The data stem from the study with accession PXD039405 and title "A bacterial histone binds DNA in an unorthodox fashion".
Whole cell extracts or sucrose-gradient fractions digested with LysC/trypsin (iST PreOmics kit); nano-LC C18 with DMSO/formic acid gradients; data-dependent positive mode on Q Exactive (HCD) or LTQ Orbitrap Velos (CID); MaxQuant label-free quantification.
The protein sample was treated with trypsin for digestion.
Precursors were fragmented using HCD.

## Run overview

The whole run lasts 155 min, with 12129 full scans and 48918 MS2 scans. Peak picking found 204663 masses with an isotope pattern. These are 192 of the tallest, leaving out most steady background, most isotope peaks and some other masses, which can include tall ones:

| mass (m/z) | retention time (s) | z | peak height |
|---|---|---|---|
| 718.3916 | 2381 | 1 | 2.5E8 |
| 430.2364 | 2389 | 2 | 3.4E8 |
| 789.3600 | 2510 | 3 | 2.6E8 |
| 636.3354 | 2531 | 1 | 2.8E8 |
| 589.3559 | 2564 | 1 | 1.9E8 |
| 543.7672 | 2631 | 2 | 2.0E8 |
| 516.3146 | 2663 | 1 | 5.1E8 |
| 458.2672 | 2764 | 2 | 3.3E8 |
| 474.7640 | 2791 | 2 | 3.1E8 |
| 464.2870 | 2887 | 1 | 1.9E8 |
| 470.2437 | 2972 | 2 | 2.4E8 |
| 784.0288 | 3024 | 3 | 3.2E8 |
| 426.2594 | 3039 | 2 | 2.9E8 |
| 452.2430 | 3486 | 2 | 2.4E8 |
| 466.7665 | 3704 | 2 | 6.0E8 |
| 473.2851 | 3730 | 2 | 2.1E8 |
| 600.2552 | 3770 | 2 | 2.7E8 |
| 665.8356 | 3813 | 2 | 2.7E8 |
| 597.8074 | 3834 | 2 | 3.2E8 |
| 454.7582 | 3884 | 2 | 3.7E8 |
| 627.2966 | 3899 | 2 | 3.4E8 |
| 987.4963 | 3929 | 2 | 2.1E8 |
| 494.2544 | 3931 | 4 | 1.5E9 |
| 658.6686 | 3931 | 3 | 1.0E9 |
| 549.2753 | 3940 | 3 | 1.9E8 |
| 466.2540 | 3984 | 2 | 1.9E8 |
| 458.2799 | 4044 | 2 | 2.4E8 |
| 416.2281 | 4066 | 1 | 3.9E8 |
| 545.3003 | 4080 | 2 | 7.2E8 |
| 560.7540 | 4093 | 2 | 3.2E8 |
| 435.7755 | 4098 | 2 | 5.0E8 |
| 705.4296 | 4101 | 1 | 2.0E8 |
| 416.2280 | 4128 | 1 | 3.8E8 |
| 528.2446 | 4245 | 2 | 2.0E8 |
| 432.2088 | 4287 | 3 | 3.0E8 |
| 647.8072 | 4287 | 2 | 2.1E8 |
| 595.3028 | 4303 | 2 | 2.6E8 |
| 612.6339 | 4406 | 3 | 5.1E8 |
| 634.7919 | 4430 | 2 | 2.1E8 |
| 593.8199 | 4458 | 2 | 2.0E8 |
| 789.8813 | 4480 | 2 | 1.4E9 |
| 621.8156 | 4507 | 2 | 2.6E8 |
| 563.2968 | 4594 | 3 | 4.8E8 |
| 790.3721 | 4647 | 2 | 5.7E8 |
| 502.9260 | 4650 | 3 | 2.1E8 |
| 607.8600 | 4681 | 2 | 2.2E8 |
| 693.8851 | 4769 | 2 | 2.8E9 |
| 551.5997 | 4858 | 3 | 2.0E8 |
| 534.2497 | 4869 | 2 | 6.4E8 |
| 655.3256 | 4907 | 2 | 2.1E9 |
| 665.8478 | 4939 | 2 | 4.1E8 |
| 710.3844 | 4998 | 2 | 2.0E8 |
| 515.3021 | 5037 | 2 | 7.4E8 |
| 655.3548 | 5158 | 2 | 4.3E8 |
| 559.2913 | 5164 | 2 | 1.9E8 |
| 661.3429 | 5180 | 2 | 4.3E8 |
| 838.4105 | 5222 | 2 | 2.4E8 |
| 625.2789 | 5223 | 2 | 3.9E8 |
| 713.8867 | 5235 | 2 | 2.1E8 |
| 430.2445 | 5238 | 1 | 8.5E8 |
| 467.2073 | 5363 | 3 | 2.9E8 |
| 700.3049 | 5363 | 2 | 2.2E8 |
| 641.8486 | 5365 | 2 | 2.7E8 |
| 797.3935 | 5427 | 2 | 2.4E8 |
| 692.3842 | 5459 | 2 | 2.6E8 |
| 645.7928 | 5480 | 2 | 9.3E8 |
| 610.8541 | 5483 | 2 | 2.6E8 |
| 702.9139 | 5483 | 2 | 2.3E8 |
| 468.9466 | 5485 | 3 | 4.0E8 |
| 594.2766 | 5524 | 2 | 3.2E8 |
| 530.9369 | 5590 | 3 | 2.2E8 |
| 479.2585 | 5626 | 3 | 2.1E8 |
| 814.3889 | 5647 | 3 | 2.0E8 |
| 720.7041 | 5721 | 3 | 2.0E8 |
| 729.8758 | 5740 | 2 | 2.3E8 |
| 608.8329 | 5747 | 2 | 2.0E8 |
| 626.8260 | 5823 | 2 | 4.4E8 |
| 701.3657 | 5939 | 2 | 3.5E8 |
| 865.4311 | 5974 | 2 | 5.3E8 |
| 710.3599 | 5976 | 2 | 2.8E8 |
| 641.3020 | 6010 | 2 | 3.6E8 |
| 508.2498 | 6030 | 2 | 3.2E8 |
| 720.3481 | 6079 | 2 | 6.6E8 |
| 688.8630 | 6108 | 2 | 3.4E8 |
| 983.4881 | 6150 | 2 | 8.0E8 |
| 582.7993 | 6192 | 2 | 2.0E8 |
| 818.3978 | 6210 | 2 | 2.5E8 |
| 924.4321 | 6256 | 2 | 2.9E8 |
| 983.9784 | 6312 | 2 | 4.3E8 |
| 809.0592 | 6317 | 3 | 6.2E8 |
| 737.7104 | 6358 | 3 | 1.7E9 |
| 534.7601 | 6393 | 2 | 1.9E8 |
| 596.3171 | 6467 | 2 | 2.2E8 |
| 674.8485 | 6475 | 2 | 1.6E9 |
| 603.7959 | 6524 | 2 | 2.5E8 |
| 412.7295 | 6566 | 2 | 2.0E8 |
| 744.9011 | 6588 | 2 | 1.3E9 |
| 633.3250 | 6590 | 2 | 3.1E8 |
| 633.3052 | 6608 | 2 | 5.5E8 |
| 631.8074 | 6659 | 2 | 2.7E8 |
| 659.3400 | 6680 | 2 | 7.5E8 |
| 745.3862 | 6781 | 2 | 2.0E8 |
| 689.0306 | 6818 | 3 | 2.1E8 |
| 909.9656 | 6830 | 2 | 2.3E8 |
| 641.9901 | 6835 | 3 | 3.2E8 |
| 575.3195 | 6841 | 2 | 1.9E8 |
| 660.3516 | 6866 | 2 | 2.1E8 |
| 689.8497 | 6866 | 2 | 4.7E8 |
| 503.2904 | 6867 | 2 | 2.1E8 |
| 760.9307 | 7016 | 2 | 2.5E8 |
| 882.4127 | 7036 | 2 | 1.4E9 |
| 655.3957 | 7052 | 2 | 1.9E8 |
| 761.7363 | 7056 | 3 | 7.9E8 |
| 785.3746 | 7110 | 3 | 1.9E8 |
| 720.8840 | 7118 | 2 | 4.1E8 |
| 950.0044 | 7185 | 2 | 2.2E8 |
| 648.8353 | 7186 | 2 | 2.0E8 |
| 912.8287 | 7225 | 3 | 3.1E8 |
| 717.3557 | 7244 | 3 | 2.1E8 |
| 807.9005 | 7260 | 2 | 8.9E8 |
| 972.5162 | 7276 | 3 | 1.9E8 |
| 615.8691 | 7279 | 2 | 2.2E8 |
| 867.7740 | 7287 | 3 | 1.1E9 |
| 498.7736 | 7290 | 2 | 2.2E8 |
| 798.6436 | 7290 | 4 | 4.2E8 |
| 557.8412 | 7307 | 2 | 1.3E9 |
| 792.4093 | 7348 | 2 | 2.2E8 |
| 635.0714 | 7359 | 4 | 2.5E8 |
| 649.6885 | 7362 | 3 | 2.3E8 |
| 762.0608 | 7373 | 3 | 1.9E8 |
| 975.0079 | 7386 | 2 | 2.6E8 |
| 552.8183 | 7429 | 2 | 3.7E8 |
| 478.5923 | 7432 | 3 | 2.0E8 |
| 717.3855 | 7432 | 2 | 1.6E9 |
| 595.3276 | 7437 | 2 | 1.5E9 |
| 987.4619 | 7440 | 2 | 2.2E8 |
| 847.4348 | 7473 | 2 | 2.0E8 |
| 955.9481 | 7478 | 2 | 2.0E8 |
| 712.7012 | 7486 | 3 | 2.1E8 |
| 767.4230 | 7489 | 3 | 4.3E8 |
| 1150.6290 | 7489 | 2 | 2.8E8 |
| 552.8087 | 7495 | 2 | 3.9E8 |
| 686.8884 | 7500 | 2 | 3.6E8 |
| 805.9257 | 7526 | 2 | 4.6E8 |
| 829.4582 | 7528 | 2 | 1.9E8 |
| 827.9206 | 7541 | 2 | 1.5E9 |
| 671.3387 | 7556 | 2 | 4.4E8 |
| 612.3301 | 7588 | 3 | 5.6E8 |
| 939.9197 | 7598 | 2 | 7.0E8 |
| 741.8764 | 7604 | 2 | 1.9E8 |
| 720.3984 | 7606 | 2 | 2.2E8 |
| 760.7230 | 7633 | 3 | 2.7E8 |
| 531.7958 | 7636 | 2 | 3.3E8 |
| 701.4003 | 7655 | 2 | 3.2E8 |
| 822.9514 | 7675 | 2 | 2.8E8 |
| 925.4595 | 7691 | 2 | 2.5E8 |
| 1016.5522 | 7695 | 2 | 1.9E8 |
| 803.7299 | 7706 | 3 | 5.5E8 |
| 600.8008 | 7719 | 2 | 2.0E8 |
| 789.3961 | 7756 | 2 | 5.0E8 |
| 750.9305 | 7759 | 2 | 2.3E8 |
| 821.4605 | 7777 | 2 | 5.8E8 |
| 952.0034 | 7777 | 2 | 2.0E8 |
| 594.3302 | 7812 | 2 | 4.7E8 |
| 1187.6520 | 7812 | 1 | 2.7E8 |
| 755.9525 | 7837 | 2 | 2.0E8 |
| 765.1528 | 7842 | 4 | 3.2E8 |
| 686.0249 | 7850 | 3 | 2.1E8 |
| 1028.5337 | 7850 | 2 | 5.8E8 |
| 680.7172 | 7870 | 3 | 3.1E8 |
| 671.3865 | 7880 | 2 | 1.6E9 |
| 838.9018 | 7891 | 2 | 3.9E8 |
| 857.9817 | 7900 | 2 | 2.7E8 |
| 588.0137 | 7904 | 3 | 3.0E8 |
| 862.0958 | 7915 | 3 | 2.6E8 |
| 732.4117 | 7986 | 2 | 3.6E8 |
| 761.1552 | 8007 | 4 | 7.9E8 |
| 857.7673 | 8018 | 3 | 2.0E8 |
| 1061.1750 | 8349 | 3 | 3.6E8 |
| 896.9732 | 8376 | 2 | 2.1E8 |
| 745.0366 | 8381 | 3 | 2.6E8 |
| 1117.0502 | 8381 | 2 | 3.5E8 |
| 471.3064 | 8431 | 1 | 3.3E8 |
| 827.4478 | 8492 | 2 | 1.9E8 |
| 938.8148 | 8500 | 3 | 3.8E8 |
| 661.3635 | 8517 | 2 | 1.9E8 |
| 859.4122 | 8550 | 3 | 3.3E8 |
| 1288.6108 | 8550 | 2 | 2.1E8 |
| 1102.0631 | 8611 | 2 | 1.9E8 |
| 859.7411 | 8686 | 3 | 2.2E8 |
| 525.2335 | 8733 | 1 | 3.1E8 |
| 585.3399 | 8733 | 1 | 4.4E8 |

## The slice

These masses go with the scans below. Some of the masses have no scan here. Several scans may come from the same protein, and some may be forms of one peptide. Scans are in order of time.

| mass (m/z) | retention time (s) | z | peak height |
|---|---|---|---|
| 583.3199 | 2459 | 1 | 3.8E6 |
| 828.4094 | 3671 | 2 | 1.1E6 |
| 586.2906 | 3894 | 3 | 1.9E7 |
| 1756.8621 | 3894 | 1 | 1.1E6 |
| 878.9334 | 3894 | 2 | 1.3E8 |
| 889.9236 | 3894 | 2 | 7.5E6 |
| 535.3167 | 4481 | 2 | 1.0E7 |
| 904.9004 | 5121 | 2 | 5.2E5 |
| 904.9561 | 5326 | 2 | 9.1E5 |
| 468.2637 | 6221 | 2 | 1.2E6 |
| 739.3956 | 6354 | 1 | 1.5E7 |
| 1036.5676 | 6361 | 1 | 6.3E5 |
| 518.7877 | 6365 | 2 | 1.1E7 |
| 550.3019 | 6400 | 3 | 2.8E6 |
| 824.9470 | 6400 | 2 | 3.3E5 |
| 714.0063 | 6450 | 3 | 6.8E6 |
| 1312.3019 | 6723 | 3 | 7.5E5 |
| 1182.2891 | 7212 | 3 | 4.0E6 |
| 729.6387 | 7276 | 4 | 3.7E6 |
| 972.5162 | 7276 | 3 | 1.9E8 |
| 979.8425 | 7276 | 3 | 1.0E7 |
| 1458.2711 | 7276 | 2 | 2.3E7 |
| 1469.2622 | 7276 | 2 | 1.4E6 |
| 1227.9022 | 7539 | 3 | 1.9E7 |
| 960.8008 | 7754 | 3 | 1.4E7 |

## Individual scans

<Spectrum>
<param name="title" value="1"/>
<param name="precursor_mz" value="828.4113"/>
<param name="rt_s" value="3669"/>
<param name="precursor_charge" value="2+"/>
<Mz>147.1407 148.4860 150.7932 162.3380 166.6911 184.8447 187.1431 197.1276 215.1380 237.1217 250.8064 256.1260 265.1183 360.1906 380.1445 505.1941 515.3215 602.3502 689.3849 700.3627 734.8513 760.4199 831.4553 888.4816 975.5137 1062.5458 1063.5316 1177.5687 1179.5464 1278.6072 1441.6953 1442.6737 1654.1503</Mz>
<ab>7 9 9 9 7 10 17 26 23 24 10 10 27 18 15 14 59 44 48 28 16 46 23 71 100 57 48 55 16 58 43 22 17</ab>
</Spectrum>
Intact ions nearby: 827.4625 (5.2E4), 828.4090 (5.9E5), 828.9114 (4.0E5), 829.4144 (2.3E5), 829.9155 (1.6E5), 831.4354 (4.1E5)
Peaks accounted for:
| m/z | ion |
|---|---|
| 515.3215 | y5 |
| 602.3502 | y6 |
| 689.3849 | y7 |
| 760.4199 | y8 |
| 831.4553 | y9 |
| 888.4816 | y10 |
| 975.5137 | y11 |
| 1062.5458 | y12 |
| 1177.5687 | y13 |
| 1278.6072 | y14 |
| 1441.6953 | y15 |
| 215.1380 | b2 |
| 197.1276 | b2-H2O |
| 360.1906 | b3-H2O |
| 187.1431 | a2 |
| 237.1217 | TY-CO internal |
| 265.1183 | TY internal |
| 380.1445 | YTD internal |
Putative peptide: ITYTDSSGAASSPTAVK
How sure: 99%
Not ruled out: n/a

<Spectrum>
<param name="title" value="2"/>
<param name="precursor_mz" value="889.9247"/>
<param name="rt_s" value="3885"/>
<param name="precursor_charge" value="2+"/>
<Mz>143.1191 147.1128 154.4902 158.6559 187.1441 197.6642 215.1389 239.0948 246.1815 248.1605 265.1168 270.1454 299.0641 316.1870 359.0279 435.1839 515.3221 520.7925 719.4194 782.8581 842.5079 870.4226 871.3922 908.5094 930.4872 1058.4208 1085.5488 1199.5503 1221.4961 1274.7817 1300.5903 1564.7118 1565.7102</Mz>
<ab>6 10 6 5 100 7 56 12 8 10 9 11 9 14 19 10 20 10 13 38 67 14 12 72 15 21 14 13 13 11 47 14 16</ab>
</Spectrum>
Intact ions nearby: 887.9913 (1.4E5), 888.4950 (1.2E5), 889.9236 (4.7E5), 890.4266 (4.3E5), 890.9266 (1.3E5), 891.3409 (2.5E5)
Peaks accounted for:
| m/z | ion |
|---|---|
| 147.1128 | y1 |
| 246.1815 | y2 |
| 515.3221 | y5 |
| 1199.5503 | y13 |
| 1300.5903 | y14 |
| 1564.7118 | y16 |
| 782.8581 | y16++ |
| 215.1389 | b2 |
| 316.1870 | b3 |
| 187.1441 | a2 |
| 265.1168 | TY internal |
| 270.1454 | PTA internal |
| 1565.7102 | y16 M+1 |
Putative peptide: TITYTDSSGAASSPTAVK with a sodium ion in place of a proton (+21.982 Da) (unlocalised)
How sure: 40%
Not ruled out: n/a

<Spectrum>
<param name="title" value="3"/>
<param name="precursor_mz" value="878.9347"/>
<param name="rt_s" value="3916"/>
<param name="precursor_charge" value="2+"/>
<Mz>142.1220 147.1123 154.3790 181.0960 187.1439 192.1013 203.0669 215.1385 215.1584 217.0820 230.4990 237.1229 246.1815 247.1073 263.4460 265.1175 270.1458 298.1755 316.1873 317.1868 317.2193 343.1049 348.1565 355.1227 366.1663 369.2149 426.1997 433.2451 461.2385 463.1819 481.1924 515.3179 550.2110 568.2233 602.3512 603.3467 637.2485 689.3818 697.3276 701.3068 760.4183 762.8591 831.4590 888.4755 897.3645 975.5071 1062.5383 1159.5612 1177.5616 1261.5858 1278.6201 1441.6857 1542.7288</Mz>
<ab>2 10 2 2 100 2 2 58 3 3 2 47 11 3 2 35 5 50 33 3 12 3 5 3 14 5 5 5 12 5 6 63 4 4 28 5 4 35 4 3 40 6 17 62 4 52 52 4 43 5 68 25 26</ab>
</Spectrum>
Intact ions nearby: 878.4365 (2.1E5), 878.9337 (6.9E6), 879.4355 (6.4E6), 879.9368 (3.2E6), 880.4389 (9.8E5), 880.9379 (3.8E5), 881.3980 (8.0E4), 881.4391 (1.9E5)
Against scan 1, the neutral mass is about 101.05 Da heavier. The peaks in common include scan 1's y8, y9, y10, y11, y12, y13, y14 and y15. Moved by the same mass: that scan's b2 to 316.1873 (b3 here).
Peaks accounted for:
| m/z | ion |
|---|---|
| 147.1123 | y1 |
| 246.1815 | y2 |
| 317.2193 | y3 |
| 515.3179 | y5 |
| 602.3512 | y6 |
| 689.3818 | y7 |
| 760.4183 | y8 |
| 831.4590 | y9 |
| 888.4755 | y10 |
| 975.5071 | y11 |
| 1062.5383 | y12 |
| 1177.5616 | y13 |
| 1278.6201 | y14 |
| 1441.6857 | y15 |
| 1542.7288 | y16 |
| 215.1385 | b2 |
| 316.1873 | b3 |
| 1159.5612 | y13-H2O |
| 1261.5858 | y14-NH3 |
| 762.8591 | y16-H2O++ |
| 298.1755 | b3-H2O |
| 461.2385 | b4-H2O |
| 187.1439 | a2 |
| 203.0669 | DS internal |
| 217.0820 | TD internal |
| 237.1229 | TY-CO internal |
| 247.1073 | TY-H2O internal |
| 265.1175 | TY internal |
| 270.1458 | PTA internal |
| 348.1565 | TYT-H2O internal |
| 366.1663 | TYT internal |
| 369.2149 | PTAV internal |
| 481.1924 | TYTD internal |
Putative peptide: TITYTDSSGAASSPTAVK
How sure: 99%
Not ruled out: n/a

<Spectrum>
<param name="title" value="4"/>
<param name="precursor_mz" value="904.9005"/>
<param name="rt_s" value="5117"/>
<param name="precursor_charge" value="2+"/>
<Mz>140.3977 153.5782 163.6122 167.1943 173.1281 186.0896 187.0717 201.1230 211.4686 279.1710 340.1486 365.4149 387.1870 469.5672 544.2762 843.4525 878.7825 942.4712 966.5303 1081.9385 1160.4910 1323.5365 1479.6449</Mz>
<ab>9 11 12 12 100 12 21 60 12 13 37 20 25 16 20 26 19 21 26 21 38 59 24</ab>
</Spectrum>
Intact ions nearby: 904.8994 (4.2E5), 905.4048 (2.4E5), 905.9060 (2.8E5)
Peaks accounted for:
| m/z | ion |
|---|---|
| 544.2762 | y4 |
| 1160.4910 | y10 |
| 1323.5365 | y11 |
| 1479.6449 | y13 |
| 201.1230 | b2 |
| 387.1870 | b4 |
| 173.1281 | a2 |
| 187.0717 | EG internal |
Putative peptide: SIEGVYTDNGNDYYAK
How sure: 90%
Not ruled out: n/a

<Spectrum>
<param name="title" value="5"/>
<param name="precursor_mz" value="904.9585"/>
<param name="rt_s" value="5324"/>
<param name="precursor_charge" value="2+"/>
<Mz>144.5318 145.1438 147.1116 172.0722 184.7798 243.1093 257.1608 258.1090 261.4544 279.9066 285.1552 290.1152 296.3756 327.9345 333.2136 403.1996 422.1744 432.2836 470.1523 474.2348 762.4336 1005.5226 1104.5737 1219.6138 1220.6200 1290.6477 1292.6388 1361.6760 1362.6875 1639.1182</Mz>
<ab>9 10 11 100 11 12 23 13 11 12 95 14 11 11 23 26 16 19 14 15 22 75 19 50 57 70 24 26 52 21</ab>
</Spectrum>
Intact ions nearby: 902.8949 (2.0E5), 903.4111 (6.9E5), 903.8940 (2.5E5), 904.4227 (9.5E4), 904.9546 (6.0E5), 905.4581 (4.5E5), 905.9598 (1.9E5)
Peaks accounted for:
| m/z | ion |
|---|---|
| 147.1116 | y1 |
| 333.2136 | y3 |
| 432.2836 | y4 |
| 762.4336 | y8 |
| 1005.5226 | y10 |
| 1104.5737 | y11 |
| 1219.6138 | y12 |
| 1290.6477 | y13 |
| 1361.6760 | y14 |
| 172.0722 | b2 |
| 285.1552 | b3 |
| 257.1608 | a3 |
| 258.1090 | AAD internal |
| 1220.6200 | y12 M+1 |
Putative peptide: GNLYAADVNETTGAVSVK
How sure: 99%
Not ruled out: n/a

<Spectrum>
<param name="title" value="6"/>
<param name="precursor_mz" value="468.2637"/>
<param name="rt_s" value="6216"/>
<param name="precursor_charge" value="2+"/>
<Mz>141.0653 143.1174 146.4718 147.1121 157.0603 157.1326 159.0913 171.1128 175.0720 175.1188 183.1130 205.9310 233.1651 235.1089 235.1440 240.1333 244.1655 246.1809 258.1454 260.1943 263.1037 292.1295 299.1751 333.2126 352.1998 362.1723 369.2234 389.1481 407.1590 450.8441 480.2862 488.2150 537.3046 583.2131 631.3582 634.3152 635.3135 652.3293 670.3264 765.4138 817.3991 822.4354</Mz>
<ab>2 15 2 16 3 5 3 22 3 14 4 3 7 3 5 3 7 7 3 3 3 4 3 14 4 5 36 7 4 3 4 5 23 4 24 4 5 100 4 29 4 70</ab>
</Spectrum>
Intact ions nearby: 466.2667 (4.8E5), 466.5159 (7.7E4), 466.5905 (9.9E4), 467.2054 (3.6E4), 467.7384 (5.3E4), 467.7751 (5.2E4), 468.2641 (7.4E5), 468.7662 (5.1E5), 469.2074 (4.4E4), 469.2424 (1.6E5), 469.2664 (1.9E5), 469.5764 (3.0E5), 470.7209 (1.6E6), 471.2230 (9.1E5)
Peaks accounted for:
| m/z | ion |
|---|---|
| 147.1121 | y1 |
| 246.1809 | y2 |
| 333.2126 | y3 |
| 480.2862 | y4 |
| 537.3046 | y5 |
| 652.3293 | y6 |
| 765.4138 | y7 |
| 822.4354 | y8 |
| 171.1128 | b2 |
| 634.3152 | y6-H2O |
| 143.1174 | a2 |
| 235.1089 | FS internal |
| 292.1295 | GFS internal |
| 407.1590 | DGFS internal |
Putative peptide: LGLDGFSVK
How sure: 99%
Not ruled out: n/a

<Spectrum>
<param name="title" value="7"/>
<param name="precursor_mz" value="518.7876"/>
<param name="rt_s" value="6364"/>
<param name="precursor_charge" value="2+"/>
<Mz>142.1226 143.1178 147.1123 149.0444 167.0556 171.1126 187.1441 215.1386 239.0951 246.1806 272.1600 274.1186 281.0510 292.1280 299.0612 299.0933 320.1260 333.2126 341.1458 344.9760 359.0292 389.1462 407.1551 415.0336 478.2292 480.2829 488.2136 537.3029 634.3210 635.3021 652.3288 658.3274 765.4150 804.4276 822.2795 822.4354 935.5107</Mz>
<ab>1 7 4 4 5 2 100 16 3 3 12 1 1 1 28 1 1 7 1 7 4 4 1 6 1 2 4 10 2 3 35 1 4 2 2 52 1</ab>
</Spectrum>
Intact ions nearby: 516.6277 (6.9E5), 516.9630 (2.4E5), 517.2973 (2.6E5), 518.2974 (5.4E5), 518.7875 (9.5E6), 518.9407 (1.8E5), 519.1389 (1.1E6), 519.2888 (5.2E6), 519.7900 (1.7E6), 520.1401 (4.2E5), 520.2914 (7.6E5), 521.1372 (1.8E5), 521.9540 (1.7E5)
Against scan 6, this peptide measures about 101.05 Da heavier. Shared peaks include scan 6's y1, y2, y3, y4, y5, y6, y7 and y8. Shifted by that mass: that scan's b2 to 272.1600 (b3 here).
Peaks accounted for:
| m/z | ion |
|---|---|
| 147.1123 | y1 |
| 246.1806 | y2 |
| 333.2126 | y3 |
| 480.2829 | y4 |
| 537.3029 | y5 |
| 652.3288 | y6 |
| 765.4150 | y7 |
| 822.4354 | y8 |
| 935.5107 | y9 |
| 215.1386 | b2 |
| 272.1600 | b3 |
| 634.3210 | y6-H2O |
| 635.3021 | y6-NH3 |
| 804.4276 | y8-H2O |
| 187.1441 | a2 |
| 143.1178 | LG-CO internal |
| 171.1126 | LG internal |
| 274.1186 | GFS-H2O internal |
| 292.1280 | GFS internal |
| 320.1260 | DGF internal |
| 407.1551 | DGFS internal |
Putative peptide: TLGLDGFSVK
How sure: 99%
Not ruled out: n/a

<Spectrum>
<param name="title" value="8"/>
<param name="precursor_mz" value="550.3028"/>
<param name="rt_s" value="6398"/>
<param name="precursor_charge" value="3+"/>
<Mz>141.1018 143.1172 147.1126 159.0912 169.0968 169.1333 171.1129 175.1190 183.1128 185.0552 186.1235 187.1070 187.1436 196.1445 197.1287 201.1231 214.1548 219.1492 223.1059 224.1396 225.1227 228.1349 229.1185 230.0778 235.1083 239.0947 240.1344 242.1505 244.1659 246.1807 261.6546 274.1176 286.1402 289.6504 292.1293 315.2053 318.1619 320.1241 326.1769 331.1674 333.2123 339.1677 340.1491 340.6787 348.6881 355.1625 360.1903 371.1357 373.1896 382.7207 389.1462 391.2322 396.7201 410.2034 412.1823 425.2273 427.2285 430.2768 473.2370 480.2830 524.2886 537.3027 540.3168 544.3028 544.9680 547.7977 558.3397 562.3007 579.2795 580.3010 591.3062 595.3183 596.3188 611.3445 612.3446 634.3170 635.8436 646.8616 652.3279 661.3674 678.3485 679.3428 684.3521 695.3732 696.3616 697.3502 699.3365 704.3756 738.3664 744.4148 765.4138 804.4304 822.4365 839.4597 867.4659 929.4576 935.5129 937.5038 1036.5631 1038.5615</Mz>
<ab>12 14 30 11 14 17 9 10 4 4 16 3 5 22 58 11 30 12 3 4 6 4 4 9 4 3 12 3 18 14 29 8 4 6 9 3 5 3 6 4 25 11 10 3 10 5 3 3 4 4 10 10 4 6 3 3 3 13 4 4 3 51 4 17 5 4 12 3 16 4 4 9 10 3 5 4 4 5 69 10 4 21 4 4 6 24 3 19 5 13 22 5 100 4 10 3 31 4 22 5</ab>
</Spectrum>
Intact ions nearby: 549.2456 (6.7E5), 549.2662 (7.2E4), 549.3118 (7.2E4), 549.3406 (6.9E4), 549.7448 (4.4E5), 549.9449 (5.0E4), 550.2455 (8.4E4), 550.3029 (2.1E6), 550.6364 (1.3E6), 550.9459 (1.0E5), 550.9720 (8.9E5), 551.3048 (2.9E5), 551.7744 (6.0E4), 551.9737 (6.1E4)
Against scan 7, the neutral mass is about 612.33 Da heavier. The peaks in common include scan 7's y2, y3, y4, y5, y6, y7, y8 and y9.
Peaks accounted for:
| m/z | ion |
|---|---|
| 147.1126 | y1 |
| 246.1807 | y2 |
| 333.2123 | y3 |
| 480.2830 | y4 |
| 537.3027 | y5 |
| 652.3279 | y6 |
| 765.4138 | y7 |
| 822.4365 | y8 |
| 935.5129 | y9 |
| 1036.5631 | y10 |
| 611.3445 | y11++ |
| 646.8616 | y12++ |
| 704.3756 | y13++ |
| 242.1505 | b2 |
| 315.2053 | y3-H2O |
| 634.3170 | y6-H2O |
| 804.4304 | y8-H2O |
| 695.3732 | y13-H2O++ |
| 224.1396 | b2-H2O |
| 225.1227 | b2-NH3 |
| 339.1677 | b3-H2O |
| 340.1491 | b3-NH3 |
| 410.2034 | b4-H2O |
| 595.3183 | b5-H2O |
| 696.3616 | b6-H2O |
| 697.3502 | b6-NH3 |
| 348.6881 | b6-H2O++ |
| 547.7977 | b10-H2O++ |
| 214.1548 | a2 |
| 544.3028 | p-H2O+++ |
| 143.1172 | LG-CO internal |
| 169.0968 | SV-H2O internal |
| 171.1129 | LG internal |
| 187.1070 | SV internal |
| 201.1231 | ID-CO internal |
| 229.1185 | ID internal |
| 235.1083 | FS internal |
| 274.1176 | GFS-H2O internal |
| 286.1402 | GLD internal |
| 292.1293 | GFS internal |
| 320.1241 | DGF internal |
| 473.2370 | DAK[+57.0215]T internal |
Putative peptide: QIDAK[+57.0215]TLGLDGFSVK
How sure: 90%
Not ruled out: n/a

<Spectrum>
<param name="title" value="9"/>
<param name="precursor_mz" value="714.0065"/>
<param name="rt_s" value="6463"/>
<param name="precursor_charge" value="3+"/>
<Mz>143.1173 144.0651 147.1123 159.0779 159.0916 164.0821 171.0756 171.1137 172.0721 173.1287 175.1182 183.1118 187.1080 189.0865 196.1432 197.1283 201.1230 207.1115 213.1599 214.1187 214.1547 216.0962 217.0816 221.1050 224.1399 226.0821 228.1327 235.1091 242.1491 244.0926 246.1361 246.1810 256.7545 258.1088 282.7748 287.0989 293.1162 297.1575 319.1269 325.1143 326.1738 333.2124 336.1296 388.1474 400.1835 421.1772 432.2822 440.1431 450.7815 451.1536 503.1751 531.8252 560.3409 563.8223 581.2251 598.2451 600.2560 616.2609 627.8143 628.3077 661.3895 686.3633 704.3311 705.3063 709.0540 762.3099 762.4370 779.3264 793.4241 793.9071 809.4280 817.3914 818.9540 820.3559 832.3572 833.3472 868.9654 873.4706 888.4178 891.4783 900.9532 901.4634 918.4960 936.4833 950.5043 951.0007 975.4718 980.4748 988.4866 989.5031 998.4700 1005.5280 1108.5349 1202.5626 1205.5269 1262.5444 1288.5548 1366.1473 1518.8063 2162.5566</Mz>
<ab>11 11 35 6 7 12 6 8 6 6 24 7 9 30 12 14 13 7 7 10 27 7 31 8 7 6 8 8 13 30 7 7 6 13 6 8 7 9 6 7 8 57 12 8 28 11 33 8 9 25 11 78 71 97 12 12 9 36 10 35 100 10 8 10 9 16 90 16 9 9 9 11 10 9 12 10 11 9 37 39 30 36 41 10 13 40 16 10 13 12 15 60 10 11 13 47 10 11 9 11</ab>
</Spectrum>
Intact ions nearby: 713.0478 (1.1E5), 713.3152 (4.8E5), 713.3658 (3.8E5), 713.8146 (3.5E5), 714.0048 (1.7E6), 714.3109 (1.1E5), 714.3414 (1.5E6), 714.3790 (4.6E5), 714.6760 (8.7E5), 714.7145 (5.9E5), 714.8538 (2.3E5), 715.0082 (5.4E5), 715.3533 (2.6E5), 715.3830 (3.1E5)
Compared with scan 5, the neutral mass is about 331.10 Da heavier. Shared peaks include scan 5's y1, y3, y4, y8 and y10. Moved by the same mass: that scan's b2 to 503.1751 (b5 here), b3 to 616.2609 (b6 here).
Peaks accounted for:
| m/z | ion |
|---|---|
| 147.1123 | y1 |
| 246.1810 | y2 |
| 333.2124 | y3 |
| 432.2822 | y4 |
| 560.3409 | y6 |
| 661.3895 | y7 |
| 762.4370 | y8 |
| 891.4783 | y9 |
| 1005.5280 | y10 |
| 217.0816 | b2 |
| 388.1474 | b4 |
| 503.1751 | b5 |
| 616.2609 | b6 |
| 779.3264 | b7 |
| 873.4706 | y9-H2O |
| 988.4866 | y10-NH3 |
| 598.2451 | b6-H2O |
| 832.3572 | b8-H2O |
| 189.0865 | a2 |
| 228.1327 | GAV internal |
| 258.1088 | AAD internal |
| 287.0989 | NGN[+0.9840] internal |
| 400.1835 | NGN[+0.9840]L internal |
Putative peptide: DTNGN[+0.9840]LYAADVNETTGAVSVK
How sure: 55%
Not ruled out: DTN[+0.9840]GNLYAADVNETTGAVSVK (40%)
Same sequence; the site is what is uncertain.

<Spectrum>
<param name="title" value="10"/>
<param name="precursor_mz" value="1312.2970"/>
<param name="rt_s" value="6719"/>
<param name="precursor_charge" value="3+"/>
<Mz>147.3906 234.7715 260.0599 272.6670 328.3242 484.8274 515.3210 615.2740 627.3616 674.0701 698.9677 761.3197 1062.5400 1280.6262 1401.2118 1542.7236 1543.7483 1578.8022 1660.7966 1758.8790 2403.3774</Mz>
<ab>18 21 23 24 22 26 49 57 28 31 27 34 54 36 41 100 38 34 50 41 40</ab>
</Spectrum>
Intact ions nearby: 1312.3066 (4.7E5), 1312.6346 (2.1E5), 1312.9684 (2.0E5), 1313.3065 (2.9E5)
Peaks accounted for:
| m/z | ion |
|---|---|
| 515.3210 | y5 |
| 1062.5400 | y12 |
| 1542.7236 | y16 |
| 1543.7483 | y31++ |
| 1660.7966 | y33++ |
| 615.2740 | b6 |
| 761.3197 | b7-NH3 |
Putative peptide: DTNGNLYAADVNETTGAVSVK[+58.0055]TITYTDSSGAASSPTAVK
How sure: 30%
Not ruled out: n/a

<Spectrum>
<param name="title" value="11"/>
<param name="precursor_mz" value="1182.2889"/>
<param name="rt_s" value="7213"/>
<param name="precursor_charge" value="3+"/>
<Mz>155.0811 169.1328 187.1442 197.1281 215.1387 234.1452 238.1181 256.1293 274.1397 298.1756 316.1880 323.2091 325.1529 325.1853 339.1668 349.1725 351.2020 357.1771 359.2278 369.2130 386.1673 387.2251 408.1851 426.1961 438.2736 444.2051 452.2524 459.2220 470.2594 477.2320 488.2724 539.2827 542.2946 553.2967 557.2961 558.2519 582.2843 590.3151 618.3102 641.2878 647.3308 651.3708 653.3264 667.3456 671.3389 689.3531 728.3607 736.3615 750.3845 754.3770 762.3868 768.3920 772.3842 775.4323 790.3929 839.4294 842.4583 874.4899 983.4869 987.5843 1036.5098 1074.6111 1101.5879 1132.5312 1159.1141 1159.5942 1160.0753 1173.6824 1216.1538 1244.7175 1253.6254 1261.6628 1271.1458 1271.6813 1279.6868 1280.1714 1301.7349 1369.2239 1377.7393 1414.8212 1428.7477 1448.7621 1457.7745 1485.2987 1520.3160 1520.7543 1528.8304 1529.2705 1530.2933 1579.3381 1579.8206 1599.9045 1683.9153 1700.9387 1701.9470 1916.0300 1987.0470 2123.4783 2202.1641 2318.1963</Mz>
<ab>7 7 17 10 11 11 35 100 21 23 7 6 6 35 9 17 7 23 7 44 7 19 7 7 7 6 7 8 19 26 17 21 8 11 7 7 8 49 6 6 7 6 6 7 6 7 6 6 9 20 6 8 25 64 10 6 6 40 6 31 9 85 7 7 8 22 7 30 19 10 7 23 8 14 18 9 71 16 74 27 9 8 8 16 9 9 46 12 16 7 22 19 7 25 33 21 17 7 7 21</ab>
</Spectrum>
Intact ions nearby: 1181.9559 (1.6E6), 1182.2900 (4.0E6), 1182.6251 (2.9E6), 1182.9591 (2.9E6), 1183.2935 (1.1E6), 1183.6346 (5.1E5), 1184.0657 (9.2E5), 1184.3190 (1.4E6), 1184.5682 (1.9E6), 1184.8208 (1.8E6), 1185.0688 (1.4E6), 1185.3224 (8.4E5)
Peaks accounted for: nothing assigned
Putative peptide: not identified

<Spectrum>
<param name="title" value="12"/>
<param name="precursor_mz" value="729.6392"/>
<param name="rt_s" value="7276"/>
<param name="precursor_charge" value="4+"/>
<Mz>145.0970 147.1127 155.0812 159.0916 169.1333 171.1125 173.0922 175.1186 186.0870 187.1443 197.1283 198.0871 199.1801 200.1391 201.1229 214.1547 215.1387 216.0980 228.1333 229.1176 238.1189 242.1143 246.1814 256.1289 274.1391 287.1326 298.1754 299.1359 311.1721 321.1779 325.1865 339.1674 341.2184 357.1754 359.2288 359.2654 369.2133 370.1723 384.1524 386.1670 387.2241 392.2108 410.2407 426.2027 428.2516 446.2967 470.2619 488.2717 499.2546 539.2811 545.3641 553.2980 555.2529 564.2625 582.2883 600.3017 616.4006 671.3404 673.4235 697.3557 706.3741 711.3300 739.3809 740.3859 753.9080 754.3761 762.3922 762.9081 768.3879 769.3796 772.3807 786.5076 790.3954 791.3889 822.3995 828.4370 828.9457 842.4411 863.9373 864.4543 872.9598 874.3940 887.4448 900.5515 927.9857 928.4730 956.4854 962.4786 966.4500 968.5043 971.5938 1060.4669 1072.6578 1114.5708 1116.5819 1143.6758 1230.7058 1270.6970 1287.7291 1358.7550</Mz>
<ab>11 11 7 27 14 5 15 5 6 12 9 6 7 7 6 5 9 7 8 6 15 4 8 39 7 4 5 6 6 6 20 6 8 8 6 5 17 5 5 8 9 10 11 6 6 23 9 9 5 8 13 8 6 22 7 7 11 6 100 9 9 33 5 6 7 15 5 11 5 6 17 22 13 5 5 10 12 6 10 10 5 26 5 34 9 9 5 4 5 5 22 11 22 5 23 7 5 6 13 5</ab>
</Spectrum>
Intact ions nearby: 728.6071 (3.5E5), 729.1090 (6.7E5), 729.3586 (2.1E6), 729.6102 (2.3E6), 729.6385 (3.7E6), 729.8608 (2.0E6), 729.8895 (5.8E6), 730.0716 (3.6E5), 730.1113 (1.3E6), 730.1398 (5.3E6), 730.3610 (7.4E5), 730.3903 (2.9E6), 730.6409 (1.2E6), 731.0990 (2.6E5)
Peaks accounted for:
| m/z | ion |
|---|---|
| 147.1127 | y1 |
| 246.1814 | y2 |
| 359.2654 | y3 |
| 446.2967 | y4 |
| 545.3641 | y5 |
| 616.4006 | y6 |
| 673.4235 | y7 |
| 786.5076 | y8 |
| 900.5515 | y9 |
| 971.5938 | y10 |
| 1143.6758 | y12 |
| 1230.7058 | y13 |
| 1287.7291 | y14 |
| 1358.7550 | y15 |
| 173.0922 | b2 |
| 274.1391 | b3 |
| 387.2241 | b4 |
| 488.2717 | b5 |
| 790.3954 | b9 |
| 887.4448 | b10 |
| 1114.5708 | b12 |
| 215.1387 | y4-NH3++ |
| 1270.6970 | y14-NH3 |
| 155.0812 | b2-H2O |
| 256.1289 | b3-H2O |
| 369.2133 | b4-H2O |
| 470.2619 | b5-H2O |
| 671.3404 | b8-H2O |
| 772.3807 | b9-H2O |
| 968.5043 | b11-H2O |
| 145.0970 | a2 |
| 359.2288 | a4 |
| 169.1333 | PV-CO internal |
| 171.1125 | LG internal |
| 186.0870 | AN internal |
| 197.1283 | PV internal |
| 198.0871 | NT-H2O internal |
| 200.1391 | VQ-CO internal |
| 201.1229 | SL internal |
| 216.0980 | NT internal |
| 228.1333 | VQ internal |
| 229.1176 | ID internal |
| 287.1326 | NTA internal |
| 298.1754 | TPV internal |
| 325.1865 | PVQ internal |
| 341.2184 | VQI internal |
| 357.1754 | QID internal |
| 553.2980 | PVQID internal |
Putative peptide: ATTITSGGTPVQIDNTAGSATANLGAVSLVK
How sure: 99%
Not ruled out: n/a

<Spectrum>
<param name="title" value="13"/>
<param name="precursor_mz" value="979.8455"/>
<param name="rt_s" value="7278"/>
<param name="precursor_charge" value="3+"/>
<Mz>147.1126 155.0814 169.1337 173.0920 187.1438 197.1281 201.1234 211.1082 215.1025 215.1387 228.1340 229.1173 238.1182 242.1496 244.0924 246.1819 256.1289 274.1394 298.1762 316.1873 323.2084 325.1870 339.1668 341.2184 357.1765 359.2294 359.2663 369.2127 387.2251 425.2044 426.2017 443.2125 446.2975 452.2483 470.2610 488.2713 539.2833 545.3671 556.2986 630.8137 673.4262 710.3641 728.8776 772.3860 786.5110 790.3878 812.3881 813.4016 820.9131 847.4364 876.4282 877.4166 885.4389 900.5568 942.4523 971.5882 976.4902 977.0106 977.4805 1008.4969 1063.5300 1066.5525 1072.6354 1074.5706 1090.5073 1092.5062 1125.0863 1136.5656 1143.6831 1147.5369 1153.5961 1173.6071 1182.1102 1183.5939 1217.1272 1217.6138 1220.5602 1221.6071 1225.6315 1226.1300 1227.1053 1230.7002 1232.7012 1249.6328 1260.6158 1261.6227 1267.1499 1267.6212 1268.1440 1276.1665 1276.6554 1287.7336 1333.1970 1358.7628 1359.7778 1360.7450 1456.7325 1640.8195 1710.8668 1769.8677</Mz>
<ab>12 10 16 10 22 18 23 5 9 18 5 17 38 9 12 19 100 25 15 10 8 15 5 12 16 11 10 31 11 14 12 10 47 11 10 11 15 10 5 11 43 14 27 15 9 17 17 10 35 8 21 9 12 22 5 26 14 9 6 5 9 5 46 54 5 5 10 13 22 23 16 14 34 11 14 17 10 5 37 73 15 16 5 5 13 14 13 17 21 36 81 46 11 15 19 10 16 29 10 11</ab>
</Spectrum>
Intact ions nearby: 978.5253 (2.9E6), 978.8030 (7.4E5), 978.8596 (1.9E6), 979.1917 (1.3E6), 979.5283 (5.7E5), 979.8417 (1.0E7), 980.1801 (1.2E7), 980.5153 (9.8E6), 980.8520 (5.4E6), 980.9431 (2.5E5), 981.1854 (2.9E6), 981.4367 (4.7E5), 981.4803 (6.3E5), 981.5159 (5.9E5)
Peaks accounted for: nothing assigned
Putative peptide: unassigned

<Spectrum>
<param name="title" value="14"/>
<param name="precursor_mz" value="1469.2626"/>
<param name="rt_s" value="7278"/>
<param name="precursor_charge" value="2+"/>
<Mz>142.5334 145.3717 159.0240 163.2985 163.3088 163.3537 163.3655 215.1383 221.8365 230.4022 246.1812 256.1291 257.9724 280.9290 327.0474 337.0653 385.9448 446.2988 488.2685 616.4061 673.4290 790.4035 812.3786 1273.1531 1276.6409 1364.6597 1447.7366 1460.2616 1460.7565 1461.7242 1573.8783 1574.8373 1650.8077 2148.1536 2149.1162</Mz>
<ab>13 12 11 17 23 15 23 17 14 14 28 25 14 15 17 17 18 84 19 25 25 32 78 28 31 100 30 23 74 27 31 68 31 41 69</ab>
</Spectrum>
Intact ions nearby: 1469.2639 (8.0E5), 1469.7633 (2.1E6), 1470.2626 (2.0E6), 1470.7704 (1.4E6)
Peaks accounted for:
| m/z | ion |
|---|---|
| 246.1812 | y2 |
| 446.2988 | y4 |
| 616.4061 | y6 |
| 673.4290 | y7 |
| 1573.8783 | y17 |
| 2148.1536 | y22 |
| 488.2685 | b5 |
| 790.4035 | b9 |
| 1364.6597 | b14 |
| 1650.8077 | b17 |
| 256.1291 | b3-H2O |
| 1460.2616 | p-H2O++ |
| 1460.7565 | p-NH3++ |
| 215.1383 | TI internal |
Putative peptide: ATTITSGGTPVQIDNTAGSATANLGAVSLVK, carrying a sodium ion in place of a proton (+21.982 Da) at an undetermined site
How sure: 40%
Not ruled out: n/a

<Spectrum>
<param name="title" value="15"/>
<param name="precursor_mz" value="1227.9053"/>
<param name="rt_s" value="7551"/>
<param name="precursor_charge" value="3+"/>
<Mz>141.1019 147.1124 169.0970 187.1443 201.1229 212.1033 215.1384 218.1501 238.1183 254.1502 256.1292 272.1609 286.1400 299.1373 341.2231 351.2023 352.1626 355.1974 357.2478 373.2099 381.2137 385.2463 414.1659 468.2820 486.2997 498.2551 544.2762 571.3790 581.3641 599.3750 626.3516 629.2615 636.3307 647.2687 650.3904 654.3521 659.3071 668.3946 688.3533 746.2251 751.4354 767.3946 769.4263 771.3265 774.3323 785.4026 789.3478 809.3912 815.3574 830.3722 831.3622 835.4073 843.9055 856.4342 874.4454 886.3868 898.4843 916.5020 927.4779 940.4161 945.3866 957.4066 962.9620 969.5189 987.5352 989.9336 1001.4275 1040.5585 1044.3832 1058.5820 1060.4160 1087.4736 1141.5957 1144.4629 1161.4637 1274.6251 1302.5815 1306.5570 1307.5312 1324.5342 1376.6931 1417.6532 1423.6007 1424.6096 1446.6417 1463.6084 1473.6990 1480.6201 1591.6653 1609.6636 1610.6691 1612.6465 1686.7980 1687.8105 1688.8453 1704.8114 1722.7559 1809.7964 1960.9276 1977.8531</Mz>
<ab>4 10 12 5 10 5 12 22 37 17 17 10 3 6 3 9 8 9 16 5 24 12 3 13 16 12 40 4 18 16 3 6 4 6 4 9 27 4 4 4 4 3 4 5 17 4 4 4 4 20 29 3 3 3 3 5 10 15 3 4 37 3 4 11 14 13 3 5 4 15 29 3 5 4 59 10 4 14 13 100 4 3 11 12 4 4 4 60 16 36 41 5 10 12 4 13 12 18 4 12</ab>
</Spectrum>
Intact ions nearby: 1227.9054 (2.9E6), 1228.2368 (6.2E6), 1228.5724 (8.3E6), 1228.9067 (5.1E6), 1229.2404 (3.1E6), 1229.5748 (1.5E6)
Peaks accounted for:
| m/z | ion |
|---|---|
| 147.1124 | y1 |
| 218.1501 | y2 |
| 381.2137 | y3 |
| 544.2762 | y4 |
| 659.3071 | y5 |
| 774.3323 | y6 |
| 831.3622 | y7 |
| 945.3866 | y8 |
| 1060.4160 | y9 |
| 1161.4637 | y10 |
| 1324.5342 | y11 |
| 1423.6007 | y12 |
| 1480.6201 | y13 |
| 1609.6636 | y14 |
| 1722.7559 | y15 |
| 1809.7964 | y16 |
| 1977.8531 | y18 |
| 215.1384 | b2 |
| 272.1609 | b3 |
| 385.2463 | b4 |
| 486.2997 | b5 |
| 599.3750 | b6 |
| 916.5020 | b9 |
| 987.5352 | b10 |
| 1058.5820 | b11 |
| 1274.6251 | b13 |
| 1704.8114 | b18 |
| 201.1229 | y2-NH3 |
| 1144.4629 | y10-NH3 |
| 1307.5312 | y11-NH3 |
| 1463.6084 | y13-NH3 |
| 1591.6653 | y14-H2O |
| 254.1502 | b3-H2O |
| 468.2820 | b5-H2O |
| 581.3641 | b6-H2O |
| 668.3946 | b7-H2O |
| 898.4843 | b9-H2O |
| 969.5189 | b10-H2O |
| 1040.5585 | b11-H2O |
| 1141.5957 | b12-H2O |
| 1686.7980 | b18-H2O |
| 1687.8105 | b18-NH3 |
| 187.1443 | a2 |
| 357.2478 | a4 |
| 571.3790 | a6 |
| 141.1019 | PA-CO internal |
| 169.0970 | PA internal |
| 212.1033 | NP internal |
| 238.1183 | PAS-H2O internal |
| 256.1292 | PAS internal |
| 286.1400 | EGV internal |
| 373.2099 | TGIT internal |
| 498.2551 | PASIE internal |
| 1424.6096 | y12 M+1 |
| 1610.6691 | y14 M+1 |
Putative peptide: LTGITLSTEAATDTGGTNPASIEGVYTDNGN[+0.9840]DYYAK
How sure: 55%
Not ruled out: LTGITLSTEAATDTGGTNPASIEGVYTDN[+0.9840]GNDYYAK (45%)
Same sequence; the site is what is uncertain.

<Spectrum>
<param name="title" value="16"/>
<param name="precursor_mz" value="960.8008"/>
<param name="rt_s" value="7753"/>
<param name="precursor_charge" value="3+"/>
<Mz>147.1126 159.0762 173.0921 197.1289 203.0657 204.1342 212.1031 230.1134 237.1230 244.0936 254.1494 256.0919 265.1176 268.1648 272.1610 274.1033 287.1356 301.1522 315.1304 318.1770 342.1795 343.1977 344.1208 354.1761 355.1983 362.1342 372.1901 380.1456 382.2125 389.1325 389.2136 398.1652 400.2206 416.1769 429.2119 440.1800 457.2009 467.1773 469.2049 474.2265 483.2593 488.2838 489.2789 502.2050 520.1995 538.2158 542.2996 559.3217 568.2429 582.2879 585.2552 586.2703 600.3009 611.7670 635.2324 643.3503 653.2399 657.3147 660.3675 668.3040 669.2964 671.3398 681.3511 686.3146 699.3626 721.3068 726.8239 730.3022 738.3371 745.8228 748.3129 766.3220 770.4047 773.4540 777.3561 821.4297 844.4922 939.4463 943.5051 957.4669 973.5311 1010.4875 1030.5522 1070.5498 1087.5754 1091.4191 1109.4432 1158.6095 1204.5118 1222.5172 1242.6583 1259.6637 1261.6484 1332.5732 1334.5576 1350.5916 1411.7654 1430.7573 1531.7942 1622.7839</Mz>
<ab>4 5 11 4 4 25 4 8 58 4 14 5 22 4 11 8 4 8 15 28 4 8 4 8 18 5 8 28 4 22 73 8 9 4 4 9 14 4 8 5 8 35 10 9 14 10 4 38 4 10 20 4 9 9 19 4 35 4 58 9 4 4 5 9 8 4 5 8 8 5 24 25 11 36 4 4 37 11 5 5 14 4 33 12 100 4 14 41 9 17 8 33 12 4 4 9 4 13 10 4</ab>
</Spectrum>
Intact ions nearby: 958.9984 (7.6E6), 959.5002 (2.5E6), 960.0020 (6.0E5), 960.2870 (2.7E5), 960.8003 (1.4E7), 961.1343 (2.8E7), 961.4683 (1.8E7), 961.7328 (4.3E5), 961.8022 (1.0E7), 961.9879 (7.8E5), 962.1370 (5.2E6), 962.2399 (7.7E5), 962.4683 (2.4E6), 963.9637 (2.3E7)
Peaks accounted for:
| m/z | ion |
|---|---|
| 147.1126 | y1 |
| 204.1342 | y2 |
| 318.1770 | y3 |
| 389.2136 | y4 |
| 488.2838 | y5 |
| 559.3217 | y6 |
| 660.3675 | y7 |
| 773.4540 | y8 |
| 844.4922 | y9 |
| 973.5311 | y10 |
| 1030.5522 | y11 |
| 1087.5754 | y12 |
| 1158.6095 | y13 |
| 1259.6637 | y14 |
| 943.5051 | y20++ |
| 265.1176 | b2 |
| 380.1456 | b3 |
| 467.1773 | b4 |
| 538.2158 | b5 |
| 653.2399 | b6 |
| 766.3220 | b7 |
| 1109.4432 | b11 |
| 1222.5172 | b12 |
| 1350.5916 | b13 |
| 301.1522 | y3-NH3 |
| 372.1901 | y4-NH3 |
| 542.2996 | y6-NH3 |
| 643.3503 | y7-NH3 |
| 1070.5498 | y12-NH3 |
| 1411.7654 | y16-H2O |
| 821.4297 | y18-NH3++ |
| 362.1342 | b3-H2O |
| 520.1995 | b5-H2O |
| 635.2324 | b6-H2O |
| 748.3129 | b7-H2O |
| 1091.4191 | b11-H2O |
| 1204.5118 | b12-H2O |
| 1332.5732 | b13-H2O |
| 237.1230 | a2 |
| 159.0762 | SA internal |
| 173.0921 | TA internal |
| 203.0657 | DS internal |
| 212.1031 | QT-H2O internal |
| 230.1134 | QT internal |
| 244.0936 | GGE internal |
| 254.1494 | TGL-H2O internal |
| 256.0919 | DSA-H2O internal |
| 272.1610 | TGL internal |
| 274.1033 | DSA internal |
| 287.1356 | QTG internal |
| 315.1304 | AGGE internal |
| 342.1795 | GGNL internal |
| 343.1977 | LQT internal |
| 344.1208 | N[+0.9840]GGN internal |
| 389.1325 | DSAD internal |
| 400.2206 | LQTG internal |
Putative peptide: TYDSADLN[+0.9840]GGNLQTGLTAGGEALTAVANGK
How sure: 80%
Not ruled out: TYDSADLNGGN[+0.9840]LQTGLTAGGEALTAVANGK (15%)
Same sequence; the site is what is uncertain.

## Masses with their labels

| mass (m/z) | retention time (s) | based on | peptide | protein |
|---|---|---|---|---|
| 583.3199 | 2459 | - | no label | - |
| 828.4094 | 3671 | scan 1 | ITYTDSSGAASSPTAVK | fliC |
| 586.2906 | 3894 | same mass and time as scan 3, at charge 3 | TITYTDSSGAASSPTAVK | fliC |
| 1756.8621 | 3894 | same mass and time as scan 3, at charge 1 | TITYTDSSGAASSPTAVK | fliC |
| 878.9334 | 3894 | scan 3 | TITYTDSSGAASSPTAVK | fliC |
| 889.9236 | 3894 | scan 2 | TITYTDSSGAASSPTAVK with a sodium ion in place of a proton (+21.982 Da); the site is not settled (only a guess) | fliC, if the peptide is right |
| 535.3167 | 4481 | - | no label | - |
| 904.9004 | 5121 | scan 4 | SIEGVYTDNGNDYYAK | fliC |
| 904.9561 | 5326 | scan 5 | GNLYAADVNETTGAVSVK | fliC |
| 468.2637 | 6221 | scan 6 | LGLDGFSVK | fliC |
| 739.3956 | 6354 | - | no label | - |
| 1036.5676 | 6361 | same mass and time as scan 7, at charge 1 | TLGLDGFSVK | fliC |
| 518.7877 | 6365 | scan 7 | TLGLDGFSVK | fliC |
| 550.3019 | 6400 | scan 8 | QIDAK[+57.0215]TLGLDGFSVK | fliC |
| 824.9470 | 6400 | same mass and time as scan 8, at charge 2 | QIDAK[+57.0215]TLGLDGFSVK | fliC |
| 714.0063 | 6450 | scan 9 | DTNGN[+0.9840]LYAADVNETTGAVSVK (site uncertain) | fliC |
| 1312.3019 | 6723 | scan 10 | DTNGNLYAADVNETTGAVSVK[+58.0055]TITYTDSSGAASSPTAVK (only a guess) | fliC, if the peptide is right |
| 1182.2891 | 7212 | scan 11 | no label | - |
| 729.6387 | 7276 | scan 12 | ATTITSGGTPVQIDNTAGSATANLGAVSLVK | fliC |
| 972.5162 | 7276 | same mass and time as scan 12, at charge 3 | ATTITSGGTPVQIDNTAGSATANLGAVSLVK | fliC |
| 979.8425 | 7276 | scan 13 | no label | - |
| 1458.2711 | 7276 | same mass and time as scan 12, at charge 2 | ATTITSGGTPVQIDNTAGSATANLGAVSLVK | fliC |
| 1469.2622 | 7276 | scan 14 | ATTITSGGTPVQIDNTAGSATANLGAVSLVK plus a sodium ion in place of a proton (+21.982 Da), site not determined (only a guess) | fliC, if the peptide is right |
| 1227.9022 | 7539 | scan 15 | LTGITLSTEAATDTGGTNPASIEGVYTDNGN[+0.9840]DYYAK (site uncertain) | fliC |
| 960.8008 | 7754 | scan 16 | TYDSADLN[+0.9840]GGNLQTGLTAGGEALTAVANGK (site uncertain) | fliC |

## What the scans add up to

- Scans 1, 3, 4, 5, 6, 7, 8, 9, 12, 15 and 16: 11 peptides of Flagellin (fliC, P04949, Escherichia coli). These scans cover residues 162-176, 200-235, 276-306, 322-360 and 377-406 of its 498 residues. Scans 2, 10 and 14 may belong here too.